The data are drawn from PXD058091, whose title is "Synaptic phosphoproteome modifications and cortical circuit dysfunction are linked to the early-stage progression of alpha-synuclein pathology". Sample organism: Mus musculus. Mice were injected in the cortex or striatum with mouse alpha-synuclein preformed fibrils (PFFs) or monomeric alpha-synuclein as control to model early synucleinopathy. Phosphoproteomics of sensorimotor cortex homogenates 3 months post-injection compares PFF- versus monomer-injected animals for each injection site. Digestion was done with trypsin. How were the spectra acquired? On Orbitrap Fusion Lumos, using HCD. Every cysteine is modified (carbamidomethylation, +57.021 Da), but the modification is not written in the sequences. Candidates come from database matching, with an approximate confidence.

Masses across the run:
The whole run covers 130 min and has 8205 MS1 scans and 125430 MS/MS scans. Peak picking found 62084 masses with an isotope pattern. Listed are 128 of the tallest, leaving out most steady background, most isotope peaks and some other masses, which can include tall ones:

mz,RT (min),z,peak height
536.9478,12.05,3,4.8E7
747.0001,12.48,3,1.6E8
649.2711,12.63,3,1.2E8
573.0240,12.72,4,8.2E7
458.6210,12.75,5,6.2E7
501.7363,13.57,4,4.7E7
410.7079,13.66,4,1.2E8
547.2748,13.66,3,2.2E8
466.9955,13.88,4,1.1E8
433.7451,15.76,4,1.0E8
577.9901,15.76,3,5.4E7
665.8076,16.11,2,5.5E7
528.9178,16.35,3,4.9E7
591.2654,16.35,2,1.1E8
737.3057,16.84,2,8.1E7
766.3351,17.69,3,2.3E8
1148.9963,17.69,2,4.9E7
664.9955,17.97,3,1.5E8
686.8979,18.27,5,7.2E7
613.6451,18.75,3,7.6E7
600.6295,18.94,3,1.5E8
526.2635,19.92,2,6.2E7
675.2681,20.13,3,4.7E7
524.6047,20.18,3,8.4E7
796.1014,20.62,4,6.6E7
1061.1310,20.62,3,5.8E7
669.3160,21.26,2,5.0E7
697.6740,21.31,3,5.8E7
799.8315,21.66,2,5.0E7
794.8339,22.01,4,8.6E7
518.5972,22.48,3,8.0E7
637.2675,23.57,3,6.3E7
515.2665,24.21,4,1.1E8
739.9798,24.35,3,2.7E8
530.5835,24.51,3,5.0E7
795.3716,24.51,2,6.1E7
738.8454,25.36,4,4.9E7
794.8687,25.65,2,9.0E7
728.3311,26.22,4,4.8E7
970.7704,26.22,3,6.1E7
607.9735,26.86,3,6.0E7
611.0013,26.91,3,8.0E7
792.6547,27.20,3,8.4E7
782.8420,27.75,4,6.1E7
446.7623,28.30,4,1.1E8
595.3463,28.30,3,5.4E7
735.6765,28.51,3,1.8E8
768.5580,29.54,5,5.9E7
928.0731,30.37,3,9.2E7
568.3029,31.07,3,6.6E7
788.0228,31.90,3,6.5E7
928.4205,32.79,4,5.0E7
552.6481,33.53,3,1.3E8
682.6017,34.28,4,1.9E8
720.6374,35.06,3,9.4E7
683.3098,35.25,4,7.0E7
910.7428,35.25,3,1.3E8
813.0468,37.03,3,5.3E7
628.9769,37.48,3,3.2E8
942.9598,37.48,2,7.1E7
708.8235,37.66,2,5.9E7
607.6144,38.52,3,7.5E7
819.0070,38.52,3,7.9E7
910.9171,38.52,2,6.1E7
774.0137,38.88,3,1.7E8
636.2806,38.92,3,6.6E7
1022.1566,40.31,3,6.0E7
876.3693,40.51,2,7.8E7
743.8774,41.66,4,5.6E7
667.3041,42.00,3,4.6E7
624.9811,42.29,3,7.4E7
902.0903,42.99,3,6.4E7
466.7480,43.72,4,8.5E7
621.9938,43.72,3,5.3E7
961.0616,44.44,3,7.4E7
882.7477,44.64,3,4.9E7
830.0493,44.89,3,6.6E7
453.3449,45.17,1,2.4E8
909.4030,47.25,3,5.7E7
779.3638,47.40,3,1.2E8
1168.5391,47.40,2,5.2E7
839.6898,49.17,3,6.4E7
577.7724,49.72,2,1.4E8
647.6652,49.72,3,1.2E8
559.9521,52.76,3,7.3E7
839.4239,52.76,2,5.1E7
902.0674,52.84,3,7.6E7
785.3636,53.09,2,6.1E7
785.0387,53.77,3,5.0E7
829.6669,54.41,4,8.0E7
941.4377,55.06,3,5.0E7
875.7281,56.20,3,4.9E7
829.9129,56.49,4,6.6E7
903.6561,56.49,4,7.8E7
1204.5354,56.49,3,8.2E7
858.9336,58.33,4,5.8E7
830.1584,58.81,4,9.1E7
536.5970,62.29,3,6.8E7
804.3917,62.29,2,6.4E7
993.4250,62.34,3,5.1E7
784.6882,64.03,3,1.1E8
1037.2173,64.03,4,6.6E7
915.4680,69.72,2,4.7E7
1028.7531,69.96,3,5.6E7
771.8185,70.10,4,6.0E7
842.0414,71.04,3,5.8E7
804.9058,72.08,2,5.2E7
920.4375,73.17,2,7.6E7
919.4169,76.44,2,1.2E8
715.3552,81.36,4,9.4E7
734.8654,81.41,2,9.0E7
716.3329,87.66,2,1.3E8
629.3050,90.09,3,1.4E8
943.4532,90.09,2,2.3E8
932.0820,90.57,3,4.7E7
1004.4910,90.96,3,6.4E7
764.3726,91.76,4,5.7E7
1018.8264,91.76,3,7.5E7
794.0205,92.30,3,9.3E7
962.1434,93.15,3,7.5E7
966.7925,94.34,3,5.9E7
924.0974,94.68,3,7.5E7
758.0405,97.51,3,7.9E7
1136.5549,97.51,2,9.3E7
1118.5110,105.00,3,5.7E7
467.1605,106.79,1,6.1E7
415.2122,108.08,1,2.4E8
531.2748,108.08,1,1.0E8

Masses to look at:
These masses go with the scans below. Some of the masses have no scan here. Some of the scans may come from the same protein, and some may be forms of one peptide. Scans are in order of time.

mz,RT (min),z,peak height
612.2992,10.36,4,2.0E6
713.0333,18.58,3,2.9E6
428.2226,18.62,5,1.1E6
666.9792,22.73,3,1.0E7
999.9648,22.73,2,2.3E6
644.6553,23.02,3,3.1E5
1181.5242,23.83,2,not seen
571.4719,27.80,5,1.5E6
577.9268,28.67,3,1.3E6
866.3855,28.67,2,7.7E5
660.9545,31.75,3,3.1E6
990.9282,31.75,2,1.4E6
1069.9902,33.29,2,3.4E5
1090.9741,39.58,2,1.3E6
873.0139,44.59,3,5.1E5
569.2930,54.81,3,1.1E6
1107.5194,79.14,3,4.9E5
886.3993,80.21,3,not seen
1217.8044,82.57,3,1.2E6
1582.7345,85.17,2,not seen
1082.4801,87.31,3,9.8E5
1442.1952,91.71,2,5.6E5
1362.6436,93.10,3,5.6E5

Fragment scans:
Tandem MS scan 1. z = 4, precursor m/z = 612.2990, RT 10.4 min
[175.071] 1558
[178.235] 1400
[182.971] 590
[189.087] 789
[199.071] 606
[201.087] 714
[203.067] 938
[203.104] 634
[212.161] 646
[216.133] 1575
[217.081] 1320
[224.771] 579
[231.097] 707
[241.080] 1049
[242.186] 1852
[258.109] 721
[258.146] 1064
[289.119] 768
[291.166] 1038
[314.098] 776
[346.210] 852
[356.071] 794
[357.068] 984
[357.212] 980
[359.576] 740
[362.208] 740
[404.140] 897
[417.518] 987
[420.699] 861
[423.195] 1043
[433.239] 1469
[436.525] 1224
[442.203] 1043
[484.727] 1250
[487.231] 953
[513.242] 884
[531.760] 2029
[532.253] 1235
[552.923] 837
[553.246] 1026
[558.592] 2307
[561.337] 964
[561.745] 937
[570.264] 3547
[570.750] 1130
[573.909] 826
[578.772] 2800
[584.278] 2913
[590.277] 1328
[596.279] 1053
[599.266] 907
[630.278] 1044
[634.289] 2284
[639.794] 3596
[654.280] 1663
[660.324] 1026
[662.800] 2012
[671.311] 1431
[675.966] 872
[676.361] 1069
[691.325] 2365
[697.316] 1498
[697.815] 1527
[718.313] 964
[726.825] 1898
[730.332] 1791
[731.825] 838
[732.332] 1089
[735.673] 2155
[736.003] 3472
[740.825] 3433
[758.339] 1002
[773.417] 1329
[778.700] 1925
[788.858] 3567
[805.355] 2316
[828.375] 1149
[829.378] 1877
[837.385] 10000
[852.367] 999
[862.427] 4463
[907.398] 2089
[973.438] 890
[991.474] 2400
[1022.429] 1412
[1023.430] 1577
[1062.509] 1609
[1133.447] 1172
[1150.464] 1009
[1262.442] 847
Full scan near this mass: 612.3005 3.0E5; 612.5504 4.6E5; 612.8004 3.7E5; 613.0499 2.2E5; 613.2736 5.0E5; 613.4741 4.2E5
Best match: LKDSNSKPPSNKQDTDTEDAQK (99%)
Protein: Neurabin-1 (Ppp1r9a, Q7TN74)
Peak labels:
mz,ion
242.19,b2
258.15,y2-NH3
346.21,y3
357.21,b3
404.14,internal DSNS
558.59,y15^3
590.28,y5
639.79,y11^2
691.33,y6
697.32,y19^3
731.83,y13-NH3^2
732.33,y13-NH3^2+i
735.67,y20^3
736.00,y20^3+i
773.42,b7
788.86,y14^2
828.38,y15-H2O^2
837.39,y15^2
907.40,y8
1022.43,y9
1023.43,y9+i
1133.45,y10-NH3

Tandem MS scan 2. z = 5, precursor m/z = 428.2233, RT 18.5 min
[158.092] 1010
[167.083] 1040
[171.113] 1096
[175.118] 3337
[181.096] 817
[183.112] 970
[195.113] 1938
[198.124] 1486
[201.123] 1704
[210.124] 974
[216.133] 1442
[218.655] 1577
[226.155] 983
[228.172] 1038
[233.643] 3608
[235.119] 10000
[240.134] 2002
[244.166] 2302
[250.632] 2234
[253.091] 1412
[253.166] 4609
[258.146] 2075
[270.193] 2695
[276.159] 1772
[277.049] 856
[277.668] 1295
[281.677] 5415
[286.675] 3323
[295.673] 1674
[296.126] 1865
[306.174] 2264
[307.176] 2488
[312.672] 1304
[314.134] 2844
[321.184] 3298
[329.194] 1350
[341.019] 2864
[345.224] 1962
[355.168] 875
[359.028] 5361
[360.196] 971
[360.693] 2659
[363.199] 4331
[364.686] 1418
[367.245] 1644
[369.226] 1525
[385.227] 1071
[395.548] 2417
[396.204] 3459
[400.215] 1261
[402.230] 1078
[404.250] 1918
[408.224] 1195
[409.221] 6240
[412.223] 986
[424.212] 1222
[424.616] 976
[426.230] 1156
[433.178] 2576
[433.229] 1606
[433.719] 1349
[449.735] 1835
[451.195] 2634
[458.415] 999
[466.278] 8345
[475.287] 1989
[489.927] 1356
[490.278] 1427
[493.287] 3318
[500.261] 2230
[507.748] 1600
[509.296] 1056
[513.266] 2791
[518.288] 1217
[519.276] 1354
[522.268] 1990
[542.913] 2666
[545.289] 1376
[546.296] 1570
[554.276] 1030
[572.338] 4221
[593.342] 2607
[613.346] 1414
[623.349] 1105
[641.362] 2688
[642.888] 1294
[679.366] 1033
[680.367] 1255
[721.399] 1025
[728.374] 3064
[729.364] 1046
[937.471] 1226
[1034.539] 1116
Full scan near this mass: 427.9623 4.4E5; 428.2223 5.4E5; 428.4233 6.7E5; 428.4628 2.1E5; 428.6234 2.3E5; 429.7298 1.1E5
Best match: HPTDIRPPEQVKS[+79.9663]PAKEK (99%)
Protein: Neurofilament heavy polypeptide (Nefh, P19246)
Peak labels:
mz,ion
235.12,b2
258.15,y2-H2O
276.16,y2
277.67,y5-H2O^2
286.68,y5^2
296.13,internal PTD-H2O
314.13,internal PTD
321.18,y6-H3PO4^2
360.69,b6^2
367.25,internal IRP
385.23,y7-H3PO4^2
400.22,b7-H2O^2
404.25,y3
409.22,b7^2
424.62,prec-H2O^5
433.18,b4-H2O
451.20,b4
475.29,y4
513.27,b9-H2O^2
522.27,b9^2
572.34,y5
641.36,y6-H3PO4
Probable co-eluting peptide: SKEEQELHDIHSTR/4 at m/z 427.96, with y1 175.12, b2 216.13, y3 363.20, y4 500.26, y5 613.35, y6 728.37

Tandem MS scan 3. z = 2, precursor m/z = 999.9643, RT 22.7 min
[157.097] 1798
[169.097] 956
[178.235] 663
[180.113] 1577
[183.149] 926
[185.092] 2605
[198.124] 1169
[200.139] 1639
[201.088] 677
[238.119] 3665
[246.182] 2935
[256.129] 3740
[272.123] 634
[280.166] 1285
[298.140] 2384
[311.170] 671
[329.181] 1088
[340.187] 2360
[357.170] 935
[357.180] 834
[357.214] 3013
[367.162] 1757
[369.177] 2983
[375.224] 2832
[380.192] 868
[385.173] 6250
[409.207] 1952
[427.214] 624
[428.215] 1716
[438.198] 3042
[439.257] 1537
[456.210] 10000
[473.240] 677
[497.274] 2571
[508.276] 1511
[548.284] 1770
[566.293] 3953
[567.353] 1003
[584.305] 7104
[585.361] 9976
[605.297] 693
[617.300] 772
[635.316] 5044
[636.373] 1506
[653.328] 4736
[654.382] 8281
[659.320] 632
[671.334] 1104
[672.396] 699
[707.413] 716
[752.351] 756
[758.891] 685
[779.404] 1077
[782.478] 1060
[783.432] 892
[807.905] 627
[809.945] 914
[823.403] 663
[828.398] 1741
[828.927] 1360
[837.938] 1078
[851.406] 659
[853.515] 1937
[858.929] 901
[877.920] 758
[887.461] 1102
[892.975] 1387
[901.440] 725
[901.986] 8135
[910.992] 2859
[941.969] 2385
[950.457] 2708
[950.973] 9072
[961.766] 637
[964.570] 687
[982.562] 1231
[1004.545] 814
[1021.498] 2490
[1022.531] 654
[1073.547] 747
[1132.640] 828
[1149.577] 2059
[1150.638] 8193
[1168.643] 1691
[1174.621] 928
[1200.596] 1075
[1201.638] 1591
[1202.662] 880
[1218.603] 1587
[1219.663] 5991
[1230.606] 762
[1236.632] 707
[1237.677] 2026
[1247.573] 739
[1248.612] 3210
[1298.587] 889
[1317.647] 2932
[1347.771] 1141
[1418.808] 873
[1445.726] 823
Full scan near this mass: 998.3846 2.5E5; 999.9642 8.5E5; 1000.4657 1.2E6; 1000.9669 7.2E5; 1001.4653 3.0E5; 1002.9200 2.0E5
Best match: SPAEAKS[+79.9663]PAEAKS[+79.9663]PIEVK (99%)
Protein: Neurofilament heavy polypeptide (Nefh, P19246)
Peak labels:
mz,ion
157.10,a2
169.10,internal PA
185.09,b2
200.14,internal AK
201.09,internal AE
238.12,b3-H2O
246.18,y2
256.13,b3
272.12,internal AEA
298.14,internal PAE
311.17,internal EAK-H2O
329.18,internal EAK
340.19,internal PIE
357.18,a4
357.21,y3-H2O
367.16,b4-H2O
369.18,internal PAEA
375.22,y3
385.17,b4
428.22,a5
438.20,b5-H2O
439.26,internal PIEV
456.21,b5
497.27,internal PAEAK
566.29,b6-H2O
567.35,y5-H2O
584.31,b6
585.36,y5
653.33,b7-H3PO4
654.38,y6-H3PO4
758.89,y14-H3PO4^2
782.48,y7-H3PO4
853.52,y8-H3PO4
858.93,y16-H3PO4^2
877.92,b17-H3PO4^2
950.46,b10-H3PO4
950.97,prec-H3PO4^2
982.56,y9-H3PO4
1021.50,b11-H3PO4
1150.64,y11-H3PO4
1230.61,y11-H2O
1247.57,b12
1317.65,y12-H3PO4

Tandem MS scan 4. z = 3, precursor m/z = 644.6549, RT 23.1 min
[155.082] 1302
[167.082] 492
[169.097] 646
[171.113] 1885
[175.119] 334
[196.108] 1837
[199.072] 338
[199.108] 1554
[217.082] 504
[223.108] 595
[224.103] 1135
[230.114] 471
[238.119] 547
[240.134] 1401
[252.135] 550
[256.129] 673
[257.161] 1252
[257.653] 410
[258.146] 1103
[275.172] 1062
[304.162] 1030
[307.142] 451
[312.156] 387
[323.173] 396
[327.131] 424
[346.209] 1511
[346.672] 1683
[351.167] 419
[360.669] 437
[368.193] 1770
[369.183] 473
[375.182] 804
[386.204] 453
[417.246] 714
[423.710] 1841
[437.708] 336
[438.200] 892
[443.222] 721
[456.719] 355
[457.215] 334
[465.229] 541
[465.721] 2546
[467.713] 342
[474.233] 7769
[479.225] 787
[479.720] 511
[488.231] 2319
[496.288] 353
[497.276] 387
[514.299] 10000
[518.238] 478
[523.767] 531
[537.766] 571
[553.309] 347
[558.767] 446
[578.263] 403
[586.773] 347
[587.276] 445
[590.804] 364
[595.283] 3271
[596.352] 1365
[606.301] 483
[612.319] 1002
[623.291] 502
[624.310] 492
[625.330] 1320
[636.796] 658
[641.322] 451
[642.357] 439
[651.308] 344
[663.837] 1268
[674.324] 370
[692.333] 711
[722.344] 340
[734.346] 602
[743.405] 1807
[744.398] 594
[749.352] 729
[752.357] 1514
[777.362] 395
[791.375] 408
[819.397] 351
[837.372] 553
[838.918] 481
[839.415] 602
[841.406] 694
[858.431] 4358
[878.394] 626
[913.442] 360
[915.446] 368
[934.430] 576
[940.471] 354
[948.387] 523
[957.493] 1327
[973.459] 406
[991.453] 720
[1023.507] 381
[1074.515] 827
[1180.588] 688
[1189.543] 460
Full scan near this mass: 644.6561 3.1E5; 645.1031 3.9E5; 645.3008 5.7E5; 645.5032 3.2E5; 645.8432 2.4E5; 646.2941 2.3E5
Best match: TPGPPSSQGS[-18.0106]PVDTQPAAQK (75%) or TPGPPS[-18.0106]SQGSPVDTQPAAQK (5%) or TPGPPSS[-18.0106]QGSPVDTQPAAQK (5%)
The fragments leave the site open.
Protein: Synaptojanin-1 (Synj1, Q8CHC4)
Peak labels (first sequence):
mz,ion
171.11,a2
199.11,b2
224.10,internal GS[-18.0106]P
238.12,b3-H2O
240.13,internal PAA
252.14,internal PGP
256.13,b3
257.16,y2-H2O
257.65,y5^2
258.15,y2-NH3
275.17,y2
312.16,internal PVD
323.17,internal GS[-18.0106]PV
346.21,y3
368.19,internal QPAA
417.25,y4
497.28,y5-NH3
514.30,y5
590.80,y12^2
625.33,y6-NH3
642.36,y6
734.35,b8-H2O
743.41,y7
752.36,b8
791.38,b9-H2O
838.92,y17^2
839.42,y17^2+i
841.41,y8-NH3
858.43,y8
878.39,b10
940.47,y9-NH3
957.49,y9
1074.52,b12
1180.59,y12
1189.54,b13

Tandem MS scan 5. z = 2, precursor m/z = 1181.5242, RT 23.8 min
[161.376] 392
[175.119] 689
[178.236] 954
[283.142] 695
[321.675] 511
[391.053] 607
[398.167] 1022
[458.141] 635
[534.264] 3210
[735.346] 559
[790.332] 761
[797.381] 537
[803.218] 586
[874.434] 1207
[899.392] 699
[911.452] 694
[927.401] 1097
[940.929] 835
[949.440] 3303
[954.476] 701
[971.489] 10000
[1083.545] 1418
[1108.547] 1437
Best match: SDFDPGQDTYQHPPKDSSGQR (90%)
Protein: Aconitate hydratase, mitochondrial (Aco2, Q99KI0)
Peak labels:
mz,ion
175.12,y1
283.14,internal PGQ
398.17,internal DPGQ
534.26,y5
874.43,y8
940.93,y17-NH3^2
949.44,y17^2
971.49,y9
1108.55,y10

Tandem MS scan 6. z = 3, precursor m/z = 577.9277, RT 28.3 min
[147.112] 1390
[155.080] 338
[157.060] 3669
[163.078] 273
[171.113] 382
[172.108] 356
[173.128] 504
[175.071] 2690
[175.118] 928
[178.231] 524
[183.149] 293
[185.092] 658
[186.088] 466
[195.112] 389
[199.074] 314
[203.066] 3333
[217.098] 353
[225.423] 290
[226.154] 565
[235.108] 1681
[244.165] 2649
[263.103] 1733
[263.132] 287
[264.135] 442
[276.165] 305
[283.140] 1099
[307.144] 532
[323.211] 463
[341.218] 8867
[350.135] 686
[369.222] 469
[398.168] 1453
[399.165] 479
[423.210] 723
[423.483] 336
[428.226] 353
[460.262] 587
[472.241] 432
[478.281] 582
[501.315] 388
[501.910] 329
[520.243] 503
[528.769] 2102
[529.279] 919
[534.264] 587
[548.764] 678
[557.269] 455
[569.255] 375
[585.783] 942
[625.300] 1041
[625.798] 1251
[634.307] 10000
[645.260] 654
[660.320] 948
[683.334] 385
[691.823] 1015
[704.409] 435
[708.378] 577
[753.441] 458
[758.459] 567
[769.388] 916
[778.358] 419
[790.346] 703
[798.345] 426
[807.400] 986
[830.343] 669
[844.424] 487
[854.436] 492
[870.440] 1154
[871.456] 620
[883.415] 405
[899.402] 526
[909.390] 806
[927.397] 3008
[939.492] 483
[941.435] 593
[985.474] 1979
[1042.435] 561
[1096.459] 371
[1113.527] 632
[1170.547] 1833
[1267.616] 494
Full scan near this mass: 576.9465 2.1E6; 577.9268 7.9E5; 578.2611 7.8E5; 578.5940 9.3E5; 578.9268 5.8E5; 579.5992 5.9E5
Against scan 5, this peptide measures about 630.27 Da lighter. Moved by the same mass, divided by the ion's charge: that scan's y8 to 244.17 (y2 here), y9 to 341.22 (y3 here), y10 to 478.28 (y4 here), y17^2 to 634.31 (y11^2 here).
Best match: SDFDPGQDTYQHPPK (99%)
Protein: Aconitate hydratase, mitochondrial (Aco2, Q99KI0)
Peak labels:
mz,ion
147.11,y1
155.08,internal PG
171.11,y3^2
175.07,a2
186.09,internal GQ
195.11,internal PP
203.07,b2
226.15,y2-H2O
235.11,internal DF-CO
244.17,y2
263.10,internal DF
283.14,internal PGQ
341.22,y3
350.14,b3
398.17,internal DPGQ
478.28,y4
548.76,y9-NH3^2
557.27,y9^2
585.78,y10^2
625.30,y11-H2O^2
625.80,y11-NH3^2
634.31,y11^2
691.82,y12^2
769.39,y6
870.44,y7
985.47,y8
1113.53,y9
1170.55,y10
1267.62,y11

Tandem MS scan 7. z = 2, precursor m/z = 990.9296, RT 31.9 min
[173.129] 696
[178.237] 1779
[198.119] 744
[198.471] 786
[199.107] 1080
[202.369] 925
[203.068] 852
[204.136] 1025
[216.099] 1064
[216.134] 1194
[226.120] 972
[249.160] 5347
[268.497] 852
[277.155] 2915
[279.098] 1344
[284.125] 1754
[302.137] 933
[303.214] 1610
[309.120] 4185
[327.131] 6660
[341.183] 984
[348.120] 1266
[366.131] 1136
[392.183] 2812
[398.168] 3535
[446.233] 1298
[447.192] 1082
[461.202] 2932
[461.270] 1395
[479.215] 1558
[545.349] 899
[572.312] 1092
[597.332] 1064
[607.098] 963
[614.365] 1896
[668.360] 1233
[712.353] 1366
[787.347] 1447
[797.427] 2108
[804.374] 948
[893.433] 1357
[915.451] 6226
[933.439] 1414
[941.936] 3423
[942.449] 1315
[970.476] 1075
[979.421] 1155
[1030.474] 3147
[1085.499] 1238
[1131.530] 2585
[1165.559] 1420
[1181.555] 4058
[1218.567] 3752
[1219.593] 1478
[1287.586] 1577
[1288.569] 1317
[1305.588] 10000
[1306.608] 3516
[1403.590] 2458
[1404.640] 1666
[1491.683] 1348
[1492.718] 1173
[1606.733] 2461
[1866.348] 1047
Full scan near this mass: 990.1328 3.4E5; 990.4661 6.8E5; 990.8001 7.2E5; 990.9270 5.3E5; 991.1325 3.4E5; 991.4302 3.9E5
Best match: LYDSVSSTDGEDS[+79.9663]LERK (99%)
Protein: Neurabin-1 (Ppp1r9a, Q7TN74)
Peak labels:
mz,ion
203.07,internal DS
249.16,a2
277.16,b2
279.10,internal YD
284.13,internal DSV-H2O
302.14,internal DSV
303.21,y2
348.12,internal YDS-H2O
366.13,internal YDS
392.18,b3
461.20,b4-H2O
479.22,b4
545.35,y4
614.37,y5-H3PO4
915.45,y8-H3PO4
941.94,prec-H3PO4^2
1030.47,y9-H3PO4
1131.53,y10-H3PO4
1218.57,y11-H3PO4
1305.59,y12-H3PO4
1403.59,y12
1491.68,y14-H3PO4
1606.73,y15-H3PO4

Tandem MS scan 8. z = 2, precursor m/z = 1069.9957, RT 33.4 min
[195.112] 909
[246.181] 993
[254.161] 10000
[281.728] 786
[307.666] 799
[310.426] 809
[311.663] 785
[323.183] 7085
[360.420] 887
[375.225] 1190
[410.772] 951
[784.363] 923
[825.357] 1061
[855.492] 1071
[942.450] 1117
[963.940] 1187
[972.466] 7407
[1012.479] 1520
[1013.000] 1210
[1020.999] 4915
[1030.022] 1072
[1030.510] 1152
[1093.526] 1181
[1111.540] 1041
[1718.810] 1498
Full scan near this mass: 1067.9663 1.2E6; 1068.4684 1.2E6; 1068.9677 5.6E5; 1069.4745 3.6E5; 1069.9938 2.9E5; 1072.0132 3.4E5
Best match: RPS[+79.9663]PGEVSKGDTMENVEVK (90%)
Protein: Neurabin-1 (Ppp1r9a, Q7TN74)
Peak labels:
mz,ion
246.18,y2
254.16,b2
323.18,b3-H3PO4
375.23,y3
784.36,b15-H3PO4^2
1021.00,prec-H3PO4^2
1718.81,y16

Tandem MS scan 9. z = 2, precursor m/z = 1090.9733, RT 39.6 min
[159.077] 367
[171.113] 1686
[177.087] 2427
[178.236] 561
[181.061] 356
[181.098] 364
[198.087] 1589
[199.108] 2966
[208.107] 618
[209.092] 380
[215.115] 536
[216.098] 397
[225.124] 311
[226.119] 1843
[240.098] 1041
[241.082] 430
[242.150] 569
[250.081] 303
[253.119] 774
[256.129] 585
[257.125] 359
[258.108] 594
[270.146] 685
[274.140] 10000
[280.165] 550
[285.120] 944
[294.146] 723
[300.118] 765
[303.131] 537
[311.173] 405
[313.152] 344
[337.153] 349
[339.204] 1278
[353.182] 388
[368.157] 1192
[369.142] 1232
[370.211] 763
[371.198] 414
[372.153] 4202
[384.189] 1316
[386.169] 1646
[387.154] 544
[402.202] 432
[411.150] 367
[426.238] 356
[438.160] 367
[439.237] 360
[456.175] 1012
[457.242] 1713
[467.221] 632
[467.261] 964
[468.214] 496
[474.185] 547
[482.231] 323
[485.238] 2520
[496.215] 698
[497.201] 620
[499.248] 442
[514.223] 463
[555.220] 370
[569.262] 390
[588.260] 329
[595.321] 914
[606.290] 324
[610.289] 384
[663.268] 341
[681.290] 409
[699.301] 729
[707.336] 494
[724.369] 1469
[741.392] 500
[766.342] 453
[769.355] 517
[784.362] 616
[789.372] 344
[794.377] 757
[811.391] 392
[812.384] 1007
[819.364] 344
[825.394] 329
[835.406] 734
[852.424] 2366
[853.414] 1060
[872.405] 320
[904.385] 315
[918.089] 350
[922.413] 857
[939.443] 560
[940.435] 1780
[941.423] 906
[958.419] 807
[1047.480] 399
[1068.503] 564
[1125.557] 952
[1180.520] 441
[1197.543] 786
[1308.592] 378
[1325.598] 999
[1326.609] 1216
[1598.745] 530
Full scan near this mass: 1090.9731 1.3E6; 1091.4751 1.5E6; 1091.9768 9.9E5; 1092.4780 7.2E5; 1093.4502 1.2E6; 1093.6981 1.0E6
Best match: SSQSLPSDSS[+79.9663]PQLQQEQPTG (65%) or SSQSLPSDS[+79.9663]SPQLQQEQPTG (10%) or SSQS[+79.9663]LPSDSSPQLQQEQPTG (10%)
The fragments leave the site open.
Protein: Synaptojanin-1 (Synj1, Q8CHC4)
Peak labels (first sequence):
mz,ion
159.08,y2-H2O
177.09,y2
256.13,y3-H2O
274.14,y3
285.12,b3-H2O
300.12,internal PSD
303.13,b3
339.20,internal PQL
368.16,internal QQE-H2O
370.21,internal QLQ
372.15,b4-H2O
384.19,y4-H2O
386.17,internal QQE
387.15,internal PSDS
402.20,y4
426.24,internal QSLP
467.26,internal PQLQ
485.24,b5-H2O
499.25,internal LQQE
595.32,internal PQLQQ
724.37,internal PQLQQE
769.36,y7-H2O
958.42,b10-H3PO4
1125.56,y10

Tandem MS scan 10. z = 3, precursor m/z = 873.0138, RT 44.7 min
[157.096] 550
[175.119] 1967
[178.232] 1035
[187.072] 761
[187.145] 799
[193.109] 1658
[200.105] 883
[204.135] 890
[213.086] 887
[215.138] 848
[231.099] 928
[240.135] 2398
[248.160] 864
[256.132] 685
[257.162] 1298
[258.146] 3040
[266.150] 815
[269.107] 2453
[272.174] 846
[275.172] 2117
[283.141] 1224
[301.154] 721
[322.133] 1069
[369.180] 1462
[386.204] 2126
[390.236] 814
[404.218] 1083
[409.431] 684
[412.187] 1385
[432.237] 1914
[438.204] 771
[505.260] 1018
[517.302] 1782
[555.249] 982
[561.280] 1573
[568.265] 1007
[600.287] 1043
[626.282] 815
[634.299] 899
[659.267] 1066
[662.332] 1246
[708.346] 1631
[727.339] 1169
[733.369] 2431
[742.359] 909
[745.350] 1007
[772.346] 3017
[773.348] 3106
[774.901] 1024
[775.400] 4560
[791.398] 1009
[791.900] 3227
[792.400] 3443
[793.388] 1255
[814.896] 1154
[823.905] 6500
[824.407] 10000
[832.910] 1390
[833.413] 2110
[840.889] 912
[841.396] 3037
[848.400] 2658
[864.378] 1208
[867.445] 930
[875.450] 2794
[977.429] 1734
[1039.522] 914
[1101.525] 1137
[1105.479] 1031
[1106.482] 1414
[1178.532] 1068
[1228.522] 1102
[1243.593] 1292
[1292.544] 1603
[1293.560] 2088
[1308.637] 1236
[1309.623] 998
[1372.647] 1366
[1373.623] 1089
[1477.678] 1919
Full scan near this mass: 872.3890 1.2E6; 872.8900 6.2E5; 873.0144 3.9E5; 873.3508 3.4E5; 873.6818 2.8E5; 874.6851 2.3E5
Best match: GAATEPSQEGS[+79.9663]TEGEEEDATEAWR (40%) or GAATEPS[+79.9663]QEGSTEGEEEDATEAWR (30%) or GAATEPSQEGST[+79.9663]EGEEEDATEAWR (15%)
The fragments leave the site open.
Protein: Vacuolar fusion protein MON1 homolog A (Mon1a, Q6PDG8)
Peak labels (first sequence):
mz,ion
175.12,y1
200.11,b3
283.14,b4-H2O
301.15,b4
412.19,b5-H2O
432.24,y3
561.28,y4
662.33,y5
733.37,y6
848.40,y7
977.43,y8
1106.48,y9
1292.54,y11

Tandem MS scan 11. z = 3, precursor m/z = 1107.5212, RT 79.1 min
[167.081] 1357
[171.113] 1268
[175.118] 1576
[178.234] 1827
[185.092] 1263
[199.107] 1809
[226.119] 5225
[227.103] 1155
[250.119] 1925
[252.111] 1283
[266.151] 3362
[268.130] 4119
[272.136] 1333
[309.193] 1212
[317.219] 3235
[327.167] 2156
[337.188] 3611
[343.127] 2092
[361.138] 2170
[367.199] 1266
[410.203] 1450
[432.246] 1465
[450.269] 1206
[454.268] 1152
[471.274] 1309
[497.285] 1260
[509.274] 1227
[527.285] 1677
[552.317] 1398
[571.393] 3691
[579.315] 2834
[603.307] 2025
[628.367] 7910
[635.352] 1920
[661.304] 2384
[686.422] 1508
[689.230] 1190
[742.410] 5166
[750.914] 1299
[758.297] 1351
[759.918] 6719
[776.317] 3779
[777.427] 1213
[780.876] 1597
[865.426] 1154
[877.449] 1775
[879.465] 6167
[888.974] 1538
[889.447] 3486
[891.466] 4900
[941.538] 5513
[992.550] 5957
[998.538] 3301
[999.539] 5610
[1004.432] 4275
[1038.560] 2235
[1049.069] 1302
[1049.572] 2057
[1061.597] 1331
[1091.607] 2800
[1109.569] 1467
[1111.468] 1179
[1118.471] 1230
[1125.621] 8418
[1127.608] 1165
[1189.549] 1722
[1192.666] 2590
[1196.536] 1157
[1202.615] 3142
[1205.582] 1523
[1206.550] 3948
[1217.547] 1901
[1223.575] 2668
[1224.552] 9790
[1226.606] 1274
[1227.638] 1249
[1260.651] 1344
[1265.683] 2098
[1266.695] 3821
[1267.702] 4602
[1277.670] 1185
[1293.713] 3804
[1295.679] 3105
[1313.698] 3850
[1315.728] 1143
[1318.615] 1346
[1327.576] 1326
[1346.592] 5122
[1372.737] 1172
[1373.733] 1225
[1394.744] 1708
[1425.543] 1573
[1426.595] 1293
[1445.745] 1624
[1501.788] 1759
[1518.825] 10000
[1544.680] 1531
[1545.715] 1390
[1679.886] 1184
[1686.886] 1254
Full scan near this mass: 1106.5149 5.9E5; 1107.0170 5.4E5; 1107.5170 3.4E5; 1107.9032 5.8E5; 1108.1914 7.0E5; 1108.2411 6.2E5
Best match: RDTSSNDINGGVEPT[+79.9663]PSTVSTPSPSADLLGLR (20%) or RDTSSNDINGGVEPTPS[+79.9663]TVSTPSPSADLLGLR (15%) or RDTSS[+79.9663]NDINGGVEPTPSTVSTPSPSADLLGLR (10%) or RDTS[+79.9663]SNDINGGVEPTPSTVSTPSPSADLLGLR (10%)
The fragments leave the site open.
Protein: AP-2 complex subunit alpha-1 (Ap2a1, P17426), if the peptide is right
Peak labels (first sequence):
mz,ion
175.12,y1
272.14,b2
471.27,y9^2
571.39,y5
686.42,y6
758.30,b7-H2O
776.32,b7
941.54,y9
1004.43,b19^2
1125.62,y11
1295.68,y13-H2O
1313.70,y13
1327.58,b13-H2O
1394.74,y14-H2O
1679.89,y17-H2O

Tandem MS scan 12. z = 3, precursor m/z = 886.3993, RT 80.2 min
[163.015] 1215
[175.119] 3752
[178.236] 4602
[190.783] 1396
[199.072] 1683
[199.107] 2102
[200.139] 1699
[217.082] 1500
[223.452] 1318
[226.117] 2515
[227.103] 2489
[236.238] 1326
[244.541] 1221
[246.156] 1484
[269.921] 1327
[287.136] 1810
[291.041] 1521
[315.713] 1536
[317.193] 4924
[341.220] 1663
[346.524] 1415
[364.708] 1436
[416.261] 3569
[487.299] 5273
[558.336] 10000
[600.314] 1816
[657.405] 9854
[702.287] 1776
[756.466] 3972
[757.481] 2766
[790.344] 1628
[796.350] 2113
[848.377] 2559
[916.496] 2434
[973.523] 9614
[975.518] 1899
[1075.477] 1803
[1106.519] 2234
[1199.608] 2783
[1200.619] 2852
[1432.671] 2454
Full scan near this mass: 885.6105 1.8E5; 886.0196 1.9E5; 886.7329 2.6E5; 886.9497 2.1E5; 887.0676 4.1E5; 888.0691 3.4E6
Best match: GAASSTDSLDT[+79.9663]LSN[+0.9840]GPEGCVVAAVAAR (65%) or GAASSTDSLDTLS[+79.9663]NGPEGCVVAAVAAR picked at isotope +1 (10%)
Protein: Neurofilament heavy polypeptide (Nefh, P19246), if the peptide is right
Peak labels (first sequence):
mz,ion
175.12,y1
199.07,internal TD-H2O
199.11,internal PE-CO
217.08,internal TD
227.10,internal PE
246.16,y2
287.14,b4
317.19,y3
341.22,internal VVAA
416.26,y4
487.30,y5
558.34,y6
600.31,y12^2
657.41,y7
756.47,y8
916.50,y9
973.52,y10
1199.61,y12
1200.62,y12+i

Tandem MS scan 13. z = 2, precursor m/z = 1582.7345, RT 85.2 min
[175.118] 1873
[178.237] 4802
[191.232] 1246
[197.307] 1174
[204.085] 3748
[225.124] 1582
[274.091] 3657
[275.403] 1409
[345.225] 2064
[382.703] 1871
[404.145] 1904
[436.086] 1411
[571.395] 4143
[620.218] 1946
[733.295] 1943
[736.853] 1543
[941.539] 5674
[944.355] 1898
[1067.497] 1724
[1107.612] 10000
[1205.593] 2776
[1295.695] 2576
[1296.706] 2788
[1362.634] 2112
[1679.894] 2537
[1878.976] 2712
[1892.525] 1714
Best match: DTSSNDINGGVEPTPSTVSTPS[+79.9663]PSADLLGLR (90%)
Protein: AP-2 complex subunit alpha-1 (Ap2a1, P17426)
Peak labels:
mz,ion
175.12,y1
345.23,y3
571.40,y5
620.22,b6
733.30,b7
941.54,y9
944.36,b10-NH3
1107.61,y11-H3PO4
1205.59,y11
1295.70,y13-H3PO4
1296.71,y13-H3PO4+i
1679.89,y17-H3PO4

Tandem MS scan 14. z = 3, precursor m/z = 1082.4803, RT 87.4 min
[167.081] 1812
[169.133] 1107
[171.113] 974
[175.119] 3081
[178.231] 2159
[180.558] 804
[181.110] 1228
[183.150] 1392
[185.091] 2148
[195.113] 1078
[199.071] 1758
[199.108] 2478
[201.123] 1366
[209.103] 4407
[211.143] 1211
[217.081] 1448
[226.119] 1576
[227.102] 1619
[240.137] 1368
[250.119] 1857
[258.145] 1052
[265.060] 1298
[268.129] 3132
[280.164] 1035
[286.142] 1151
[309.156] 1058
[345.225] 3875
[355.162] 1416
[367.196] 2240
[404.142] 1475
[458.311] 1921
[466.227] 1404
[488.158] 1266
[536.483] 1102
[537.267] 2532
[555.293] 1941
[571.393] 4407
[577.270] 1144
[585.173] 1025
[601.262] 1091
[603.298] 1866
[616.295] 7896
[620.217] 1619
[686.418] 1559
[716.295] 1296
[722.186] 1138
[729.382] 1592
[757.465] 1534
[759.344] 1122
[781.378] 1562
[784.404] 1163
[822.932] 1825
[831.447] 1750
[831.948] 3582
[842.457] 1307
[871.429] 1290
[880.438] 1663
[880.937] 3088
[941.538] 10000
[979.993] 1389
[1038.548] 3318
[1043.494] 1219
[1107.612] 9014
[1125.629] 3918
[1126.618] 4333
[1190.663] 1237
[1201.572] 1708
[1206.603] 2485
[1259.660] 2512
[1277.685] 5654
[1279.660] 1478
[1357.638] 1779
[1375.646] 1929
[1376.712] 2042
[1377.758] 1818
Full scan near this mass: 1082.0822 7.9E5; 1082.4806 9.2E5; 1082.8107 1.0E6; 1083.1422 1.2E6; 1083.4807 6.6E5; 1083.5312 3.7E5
Best match: DTSSNDINGGVEPTPSTVST[+79.9663]PS[+79.9663]PSADLLGLR picked at isotope +1 (30%) or DTSSNDINGGVEPTPSTVS[+79.9663]TPS[+79.9663]PSADLLGLR picked at isotope +1 (25%) or DTSSNDINGGVEPTPSTVS[+79.9663]T[+79.9663]PSPSADLLGLR picked at isotope +1 (15%)
The fragments leave the site open.
Protein: AP-2 complex subunit alpha-1 (Ap2a1, P17426), if the peptide is right
Peak labels (first sequence):
mz,ion
175.12,y1
199.07,b2-H2O
217.08,b2
268.13,internal GVE-H2O
286.14,internal GVE
345.23,y3
404.14,internal SSND
458.31,y4
488.16,b5-NH3
571.39,y5
603.30,y11^2
620.22,b6
686.42,y6
757.47,y7
880.44,y17-H3PO4^2
880.94,y17-H3PO4^2+i
941.54,y9
1107.61,y11-H3PO4
1375.65,y13-H3PO4

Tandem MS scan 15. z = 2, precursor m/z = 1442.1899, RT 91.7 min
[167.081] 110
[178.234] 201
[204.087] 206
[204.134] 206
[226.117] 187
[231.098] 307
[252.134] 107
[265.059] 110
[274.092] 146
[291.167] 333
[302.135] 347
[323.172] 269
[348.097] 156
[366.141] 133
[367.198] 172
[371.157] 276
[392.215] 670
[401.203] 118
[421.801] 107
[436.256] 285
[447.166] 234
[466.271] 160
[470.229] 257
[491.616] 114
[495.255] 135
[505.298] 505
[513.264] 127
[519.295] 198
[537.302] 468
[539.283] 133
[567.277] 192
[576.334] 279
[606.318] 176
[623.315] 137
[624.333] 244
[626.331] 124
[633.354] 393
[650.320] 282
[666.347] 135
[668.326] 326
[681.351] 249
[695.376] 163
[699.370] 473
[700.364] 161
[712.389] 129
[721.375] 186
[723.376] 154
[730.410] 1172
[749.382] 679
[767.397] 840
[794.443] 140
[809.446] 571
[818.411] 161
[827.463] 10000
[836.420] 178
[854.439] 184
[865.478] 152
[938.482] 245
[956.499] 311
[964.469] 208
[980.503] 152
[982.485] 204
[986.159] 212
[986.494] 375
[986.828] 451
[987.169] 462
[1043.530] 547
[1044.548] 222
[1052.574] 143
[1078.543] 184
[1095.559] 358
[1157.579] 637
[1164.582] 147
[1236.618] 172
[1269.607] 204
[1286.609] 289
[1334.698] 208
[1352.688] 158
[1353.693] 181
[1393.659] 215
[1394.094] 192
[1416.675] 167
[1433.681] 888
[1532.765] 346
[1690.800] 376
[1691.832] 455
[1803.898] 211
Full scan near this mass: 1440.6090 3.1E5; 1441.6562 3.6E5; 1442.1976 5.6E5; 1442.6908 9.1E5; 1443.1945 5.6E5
Best match: TEAVS[+79.9663]PTVSQLSAVFENSEPPGALTSGK (75%) or TEAVSPTVS[+79.9663]QLSAVFENSEPPGALTSGK (15%) or TEAVSPT[+79.9663]VSQLSAVFENSEPPGALTSGK (10%)
The fragments leave the site open.
Protein: Neurabin-1 (Ppp1r9a, Q7TN74)
Peak labels (first sequence):
mz,ion
204.13,y2
226.12,internal PGA
231.10,b2
252.13,internal PPG
265.06,internal S[+79.9663]P
291.17,y3
302.14,b3
323.17,internal PPGA
392.22,y4
401.20,b4
436.26,internal PPGAL
470.23,b5-H3PO4
505.30,y5
513.26,internal PTVSQ
537.30,internal PPGALT
567.28,b6-H3PO4
576.33,y6
633.35,y7
668.33,b7-H3PO4
712.39,y8-H2O
730.41,y8
767.40,b8-H3PO4
809.45,y9-H2O
827.46,y9
938.48,y10-H2O
956.50,y10
982.49,b10-H3PO4
1043.53,y11
1095.56,b11-H3PO4
1157.58,y12
1269.61,y13-NH3
1286.61,y13
1352.69,b14-H3PO4
1353.69,b14-H3PO4+i
1416.68,y14-NH3
1433.68,y14
1532.77,y15
1803.90,y18

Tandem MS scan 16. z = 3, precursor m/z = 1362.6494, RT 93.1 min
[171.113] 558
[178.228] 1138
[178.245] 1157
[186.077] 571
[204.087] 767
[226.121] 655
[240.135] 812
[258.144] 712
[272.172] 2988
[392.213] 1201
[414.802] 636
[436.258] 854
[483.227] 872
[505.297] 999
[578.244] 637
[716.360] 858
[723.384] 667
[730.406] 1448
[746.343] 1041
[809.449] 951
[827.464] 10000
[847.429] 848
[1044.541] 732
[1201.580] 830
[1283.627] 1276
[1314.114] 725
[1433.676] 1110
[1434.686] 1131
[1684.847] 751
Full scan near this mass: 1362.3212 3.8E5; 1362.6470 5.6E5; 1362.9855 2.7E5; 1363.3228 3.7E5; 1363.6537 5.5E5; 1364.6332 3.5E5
Best match: GSSDSLDSLSPRTEAVS[+79.9663]PTVSQLSAVFENSEPPGALTSGK picked at isotope +1 (15%) or GSSDSLDSLS[+79.9663]PRTEAVSPTVSQLSAVFENSEPPGALTSGK picked at isotope +1 (15%)
The fragments leave the site open.
Protein: Neurabin-1 (Ppp1r9a, Q7TN74), if the peptide is right
Peak labels (first sequence):
mz,ion
171.11,internal AV
240.14,internal SAV-H2O
258.14,internal SAV
392.21,y4
436.26,internal PPGAL
505.30,y5
730.41,y8
809.45,y9-H2O
827.46,y9
1433.68,y14
1434.69,y14+i

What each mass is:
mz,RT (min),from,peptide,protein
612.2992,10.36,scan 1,LKDSNSKPPSNKQDTDTEDAQK,Ppp1r9a
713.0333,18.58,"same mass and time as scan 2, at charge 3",HPTDIRPPEQVKS[+79.9663]PAKEK,Nefh
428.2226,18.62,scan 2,HPTDIRPPEQVKS[+79.9663]PAKEK,Nefh
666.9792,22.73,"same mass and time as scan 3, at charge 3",SPAEAKS[+79.9663]PAEAKS[+79.9663]PIEVK,Nefh
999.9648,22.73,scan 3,SPAEAKS[+79.9663]PAEAKS[+79.9663]PIEVK,Nefh
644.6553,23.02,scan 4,TPGPPSSQGS[-18.0106]PVDTQPAAQK (site uncertain),Synj1
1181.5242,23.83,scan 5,SDFDPGQDTYQHPPKDSSGQR,Aco2
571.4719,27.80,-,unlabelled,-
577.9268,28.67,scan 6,SDFDPGQDTYQHPPK,Aco2
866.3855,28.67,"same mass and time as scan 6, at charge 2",SDFDPGQDTYQHPPK,Aco2
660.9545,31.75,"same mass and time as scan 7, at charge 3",LYDSVSSTDGEDS[+79.9663]LERK,Ppp1r9a
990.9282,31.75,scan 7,LYDSVSSTDGEDS[+79.9663]LERK,Ppp1r9a
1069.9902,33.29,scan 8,RPS[+79.9663]PGEVSKGDTMENVEVK,Ppp1r9a
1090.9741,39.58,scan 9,SSQSLPSDSS[+79.9663]PQLQQEQPTG (site uncertain),Synj1
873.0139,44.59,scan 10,GAATEPSQEGS[+79.9663]TEGEEEDATEAWR (site uncertain),Mon1a
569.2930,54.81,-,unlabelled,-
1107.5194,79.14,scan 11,RDTSSNDINGGVEPT[+79.9663]PSTVSTPSPSADLLGLR (only a guess),"Ap2a1, if the peptide is right"
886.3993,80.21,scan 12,GAASSTDSLDT[+79.9663]LSN[+0.9840]GPEGCVVAAVAAR (uncertain),"Nefh, if the peptide is right"
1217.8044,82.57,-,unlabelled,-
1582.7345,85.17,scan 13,DTSSNDINGGVEPTPSTVSTPS[+79.9663]PSADLLGLR,Ap2a1
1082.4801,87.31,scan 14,DTSSNDINGGVEPTPSTVST[+79.9663]PS[+79.9663]PSADLLGLR picked at isotope +1 (only a guess),"Ap2a1, if the peptide is right"
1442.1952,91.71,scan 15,TEAVS[+79.9663]PTVSQLSAVFENSEPPGALTSGK (site uncertain),Ppp1r9a
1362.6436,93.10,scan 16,GSSDSLDSLSPRTEAVS[+79.9663]PTVSQLSAVFENSEPPGALTSGK picked at isotope +1 (only a guess),"Ppp1r9a, if the peptide is right"

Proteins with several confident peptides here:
- Scans 1, 7, 8 and 15: 4 peptides of Neurabin-1 (Ppp1r9a, Q7TN74). These scans cover residues 195-222, 252-273, 839-857 and 904-920 of its 1095 residues. Scan 16 may belong here too.
- Scans 2 and 3: 2 peptides of Neurofilament heavy polypeptide (Nefh, P19246). These scans cover residues 751-768 and 847-864 of its 1090 residues. Scan 12 may belong here too.
- Scans 4 and 9: 2 peptides of Synaptojanin-1 (Synj1, Q8CHC4). These scans cover residues 1075-1094 and 1290-1309 of its 1574 residues.
- Scans 5 and 6: 2 peptides of Aconitate hydratase, mitochondrial (Aco2, Q99KI0). These scans cover residues 535-555 of its 780 residues.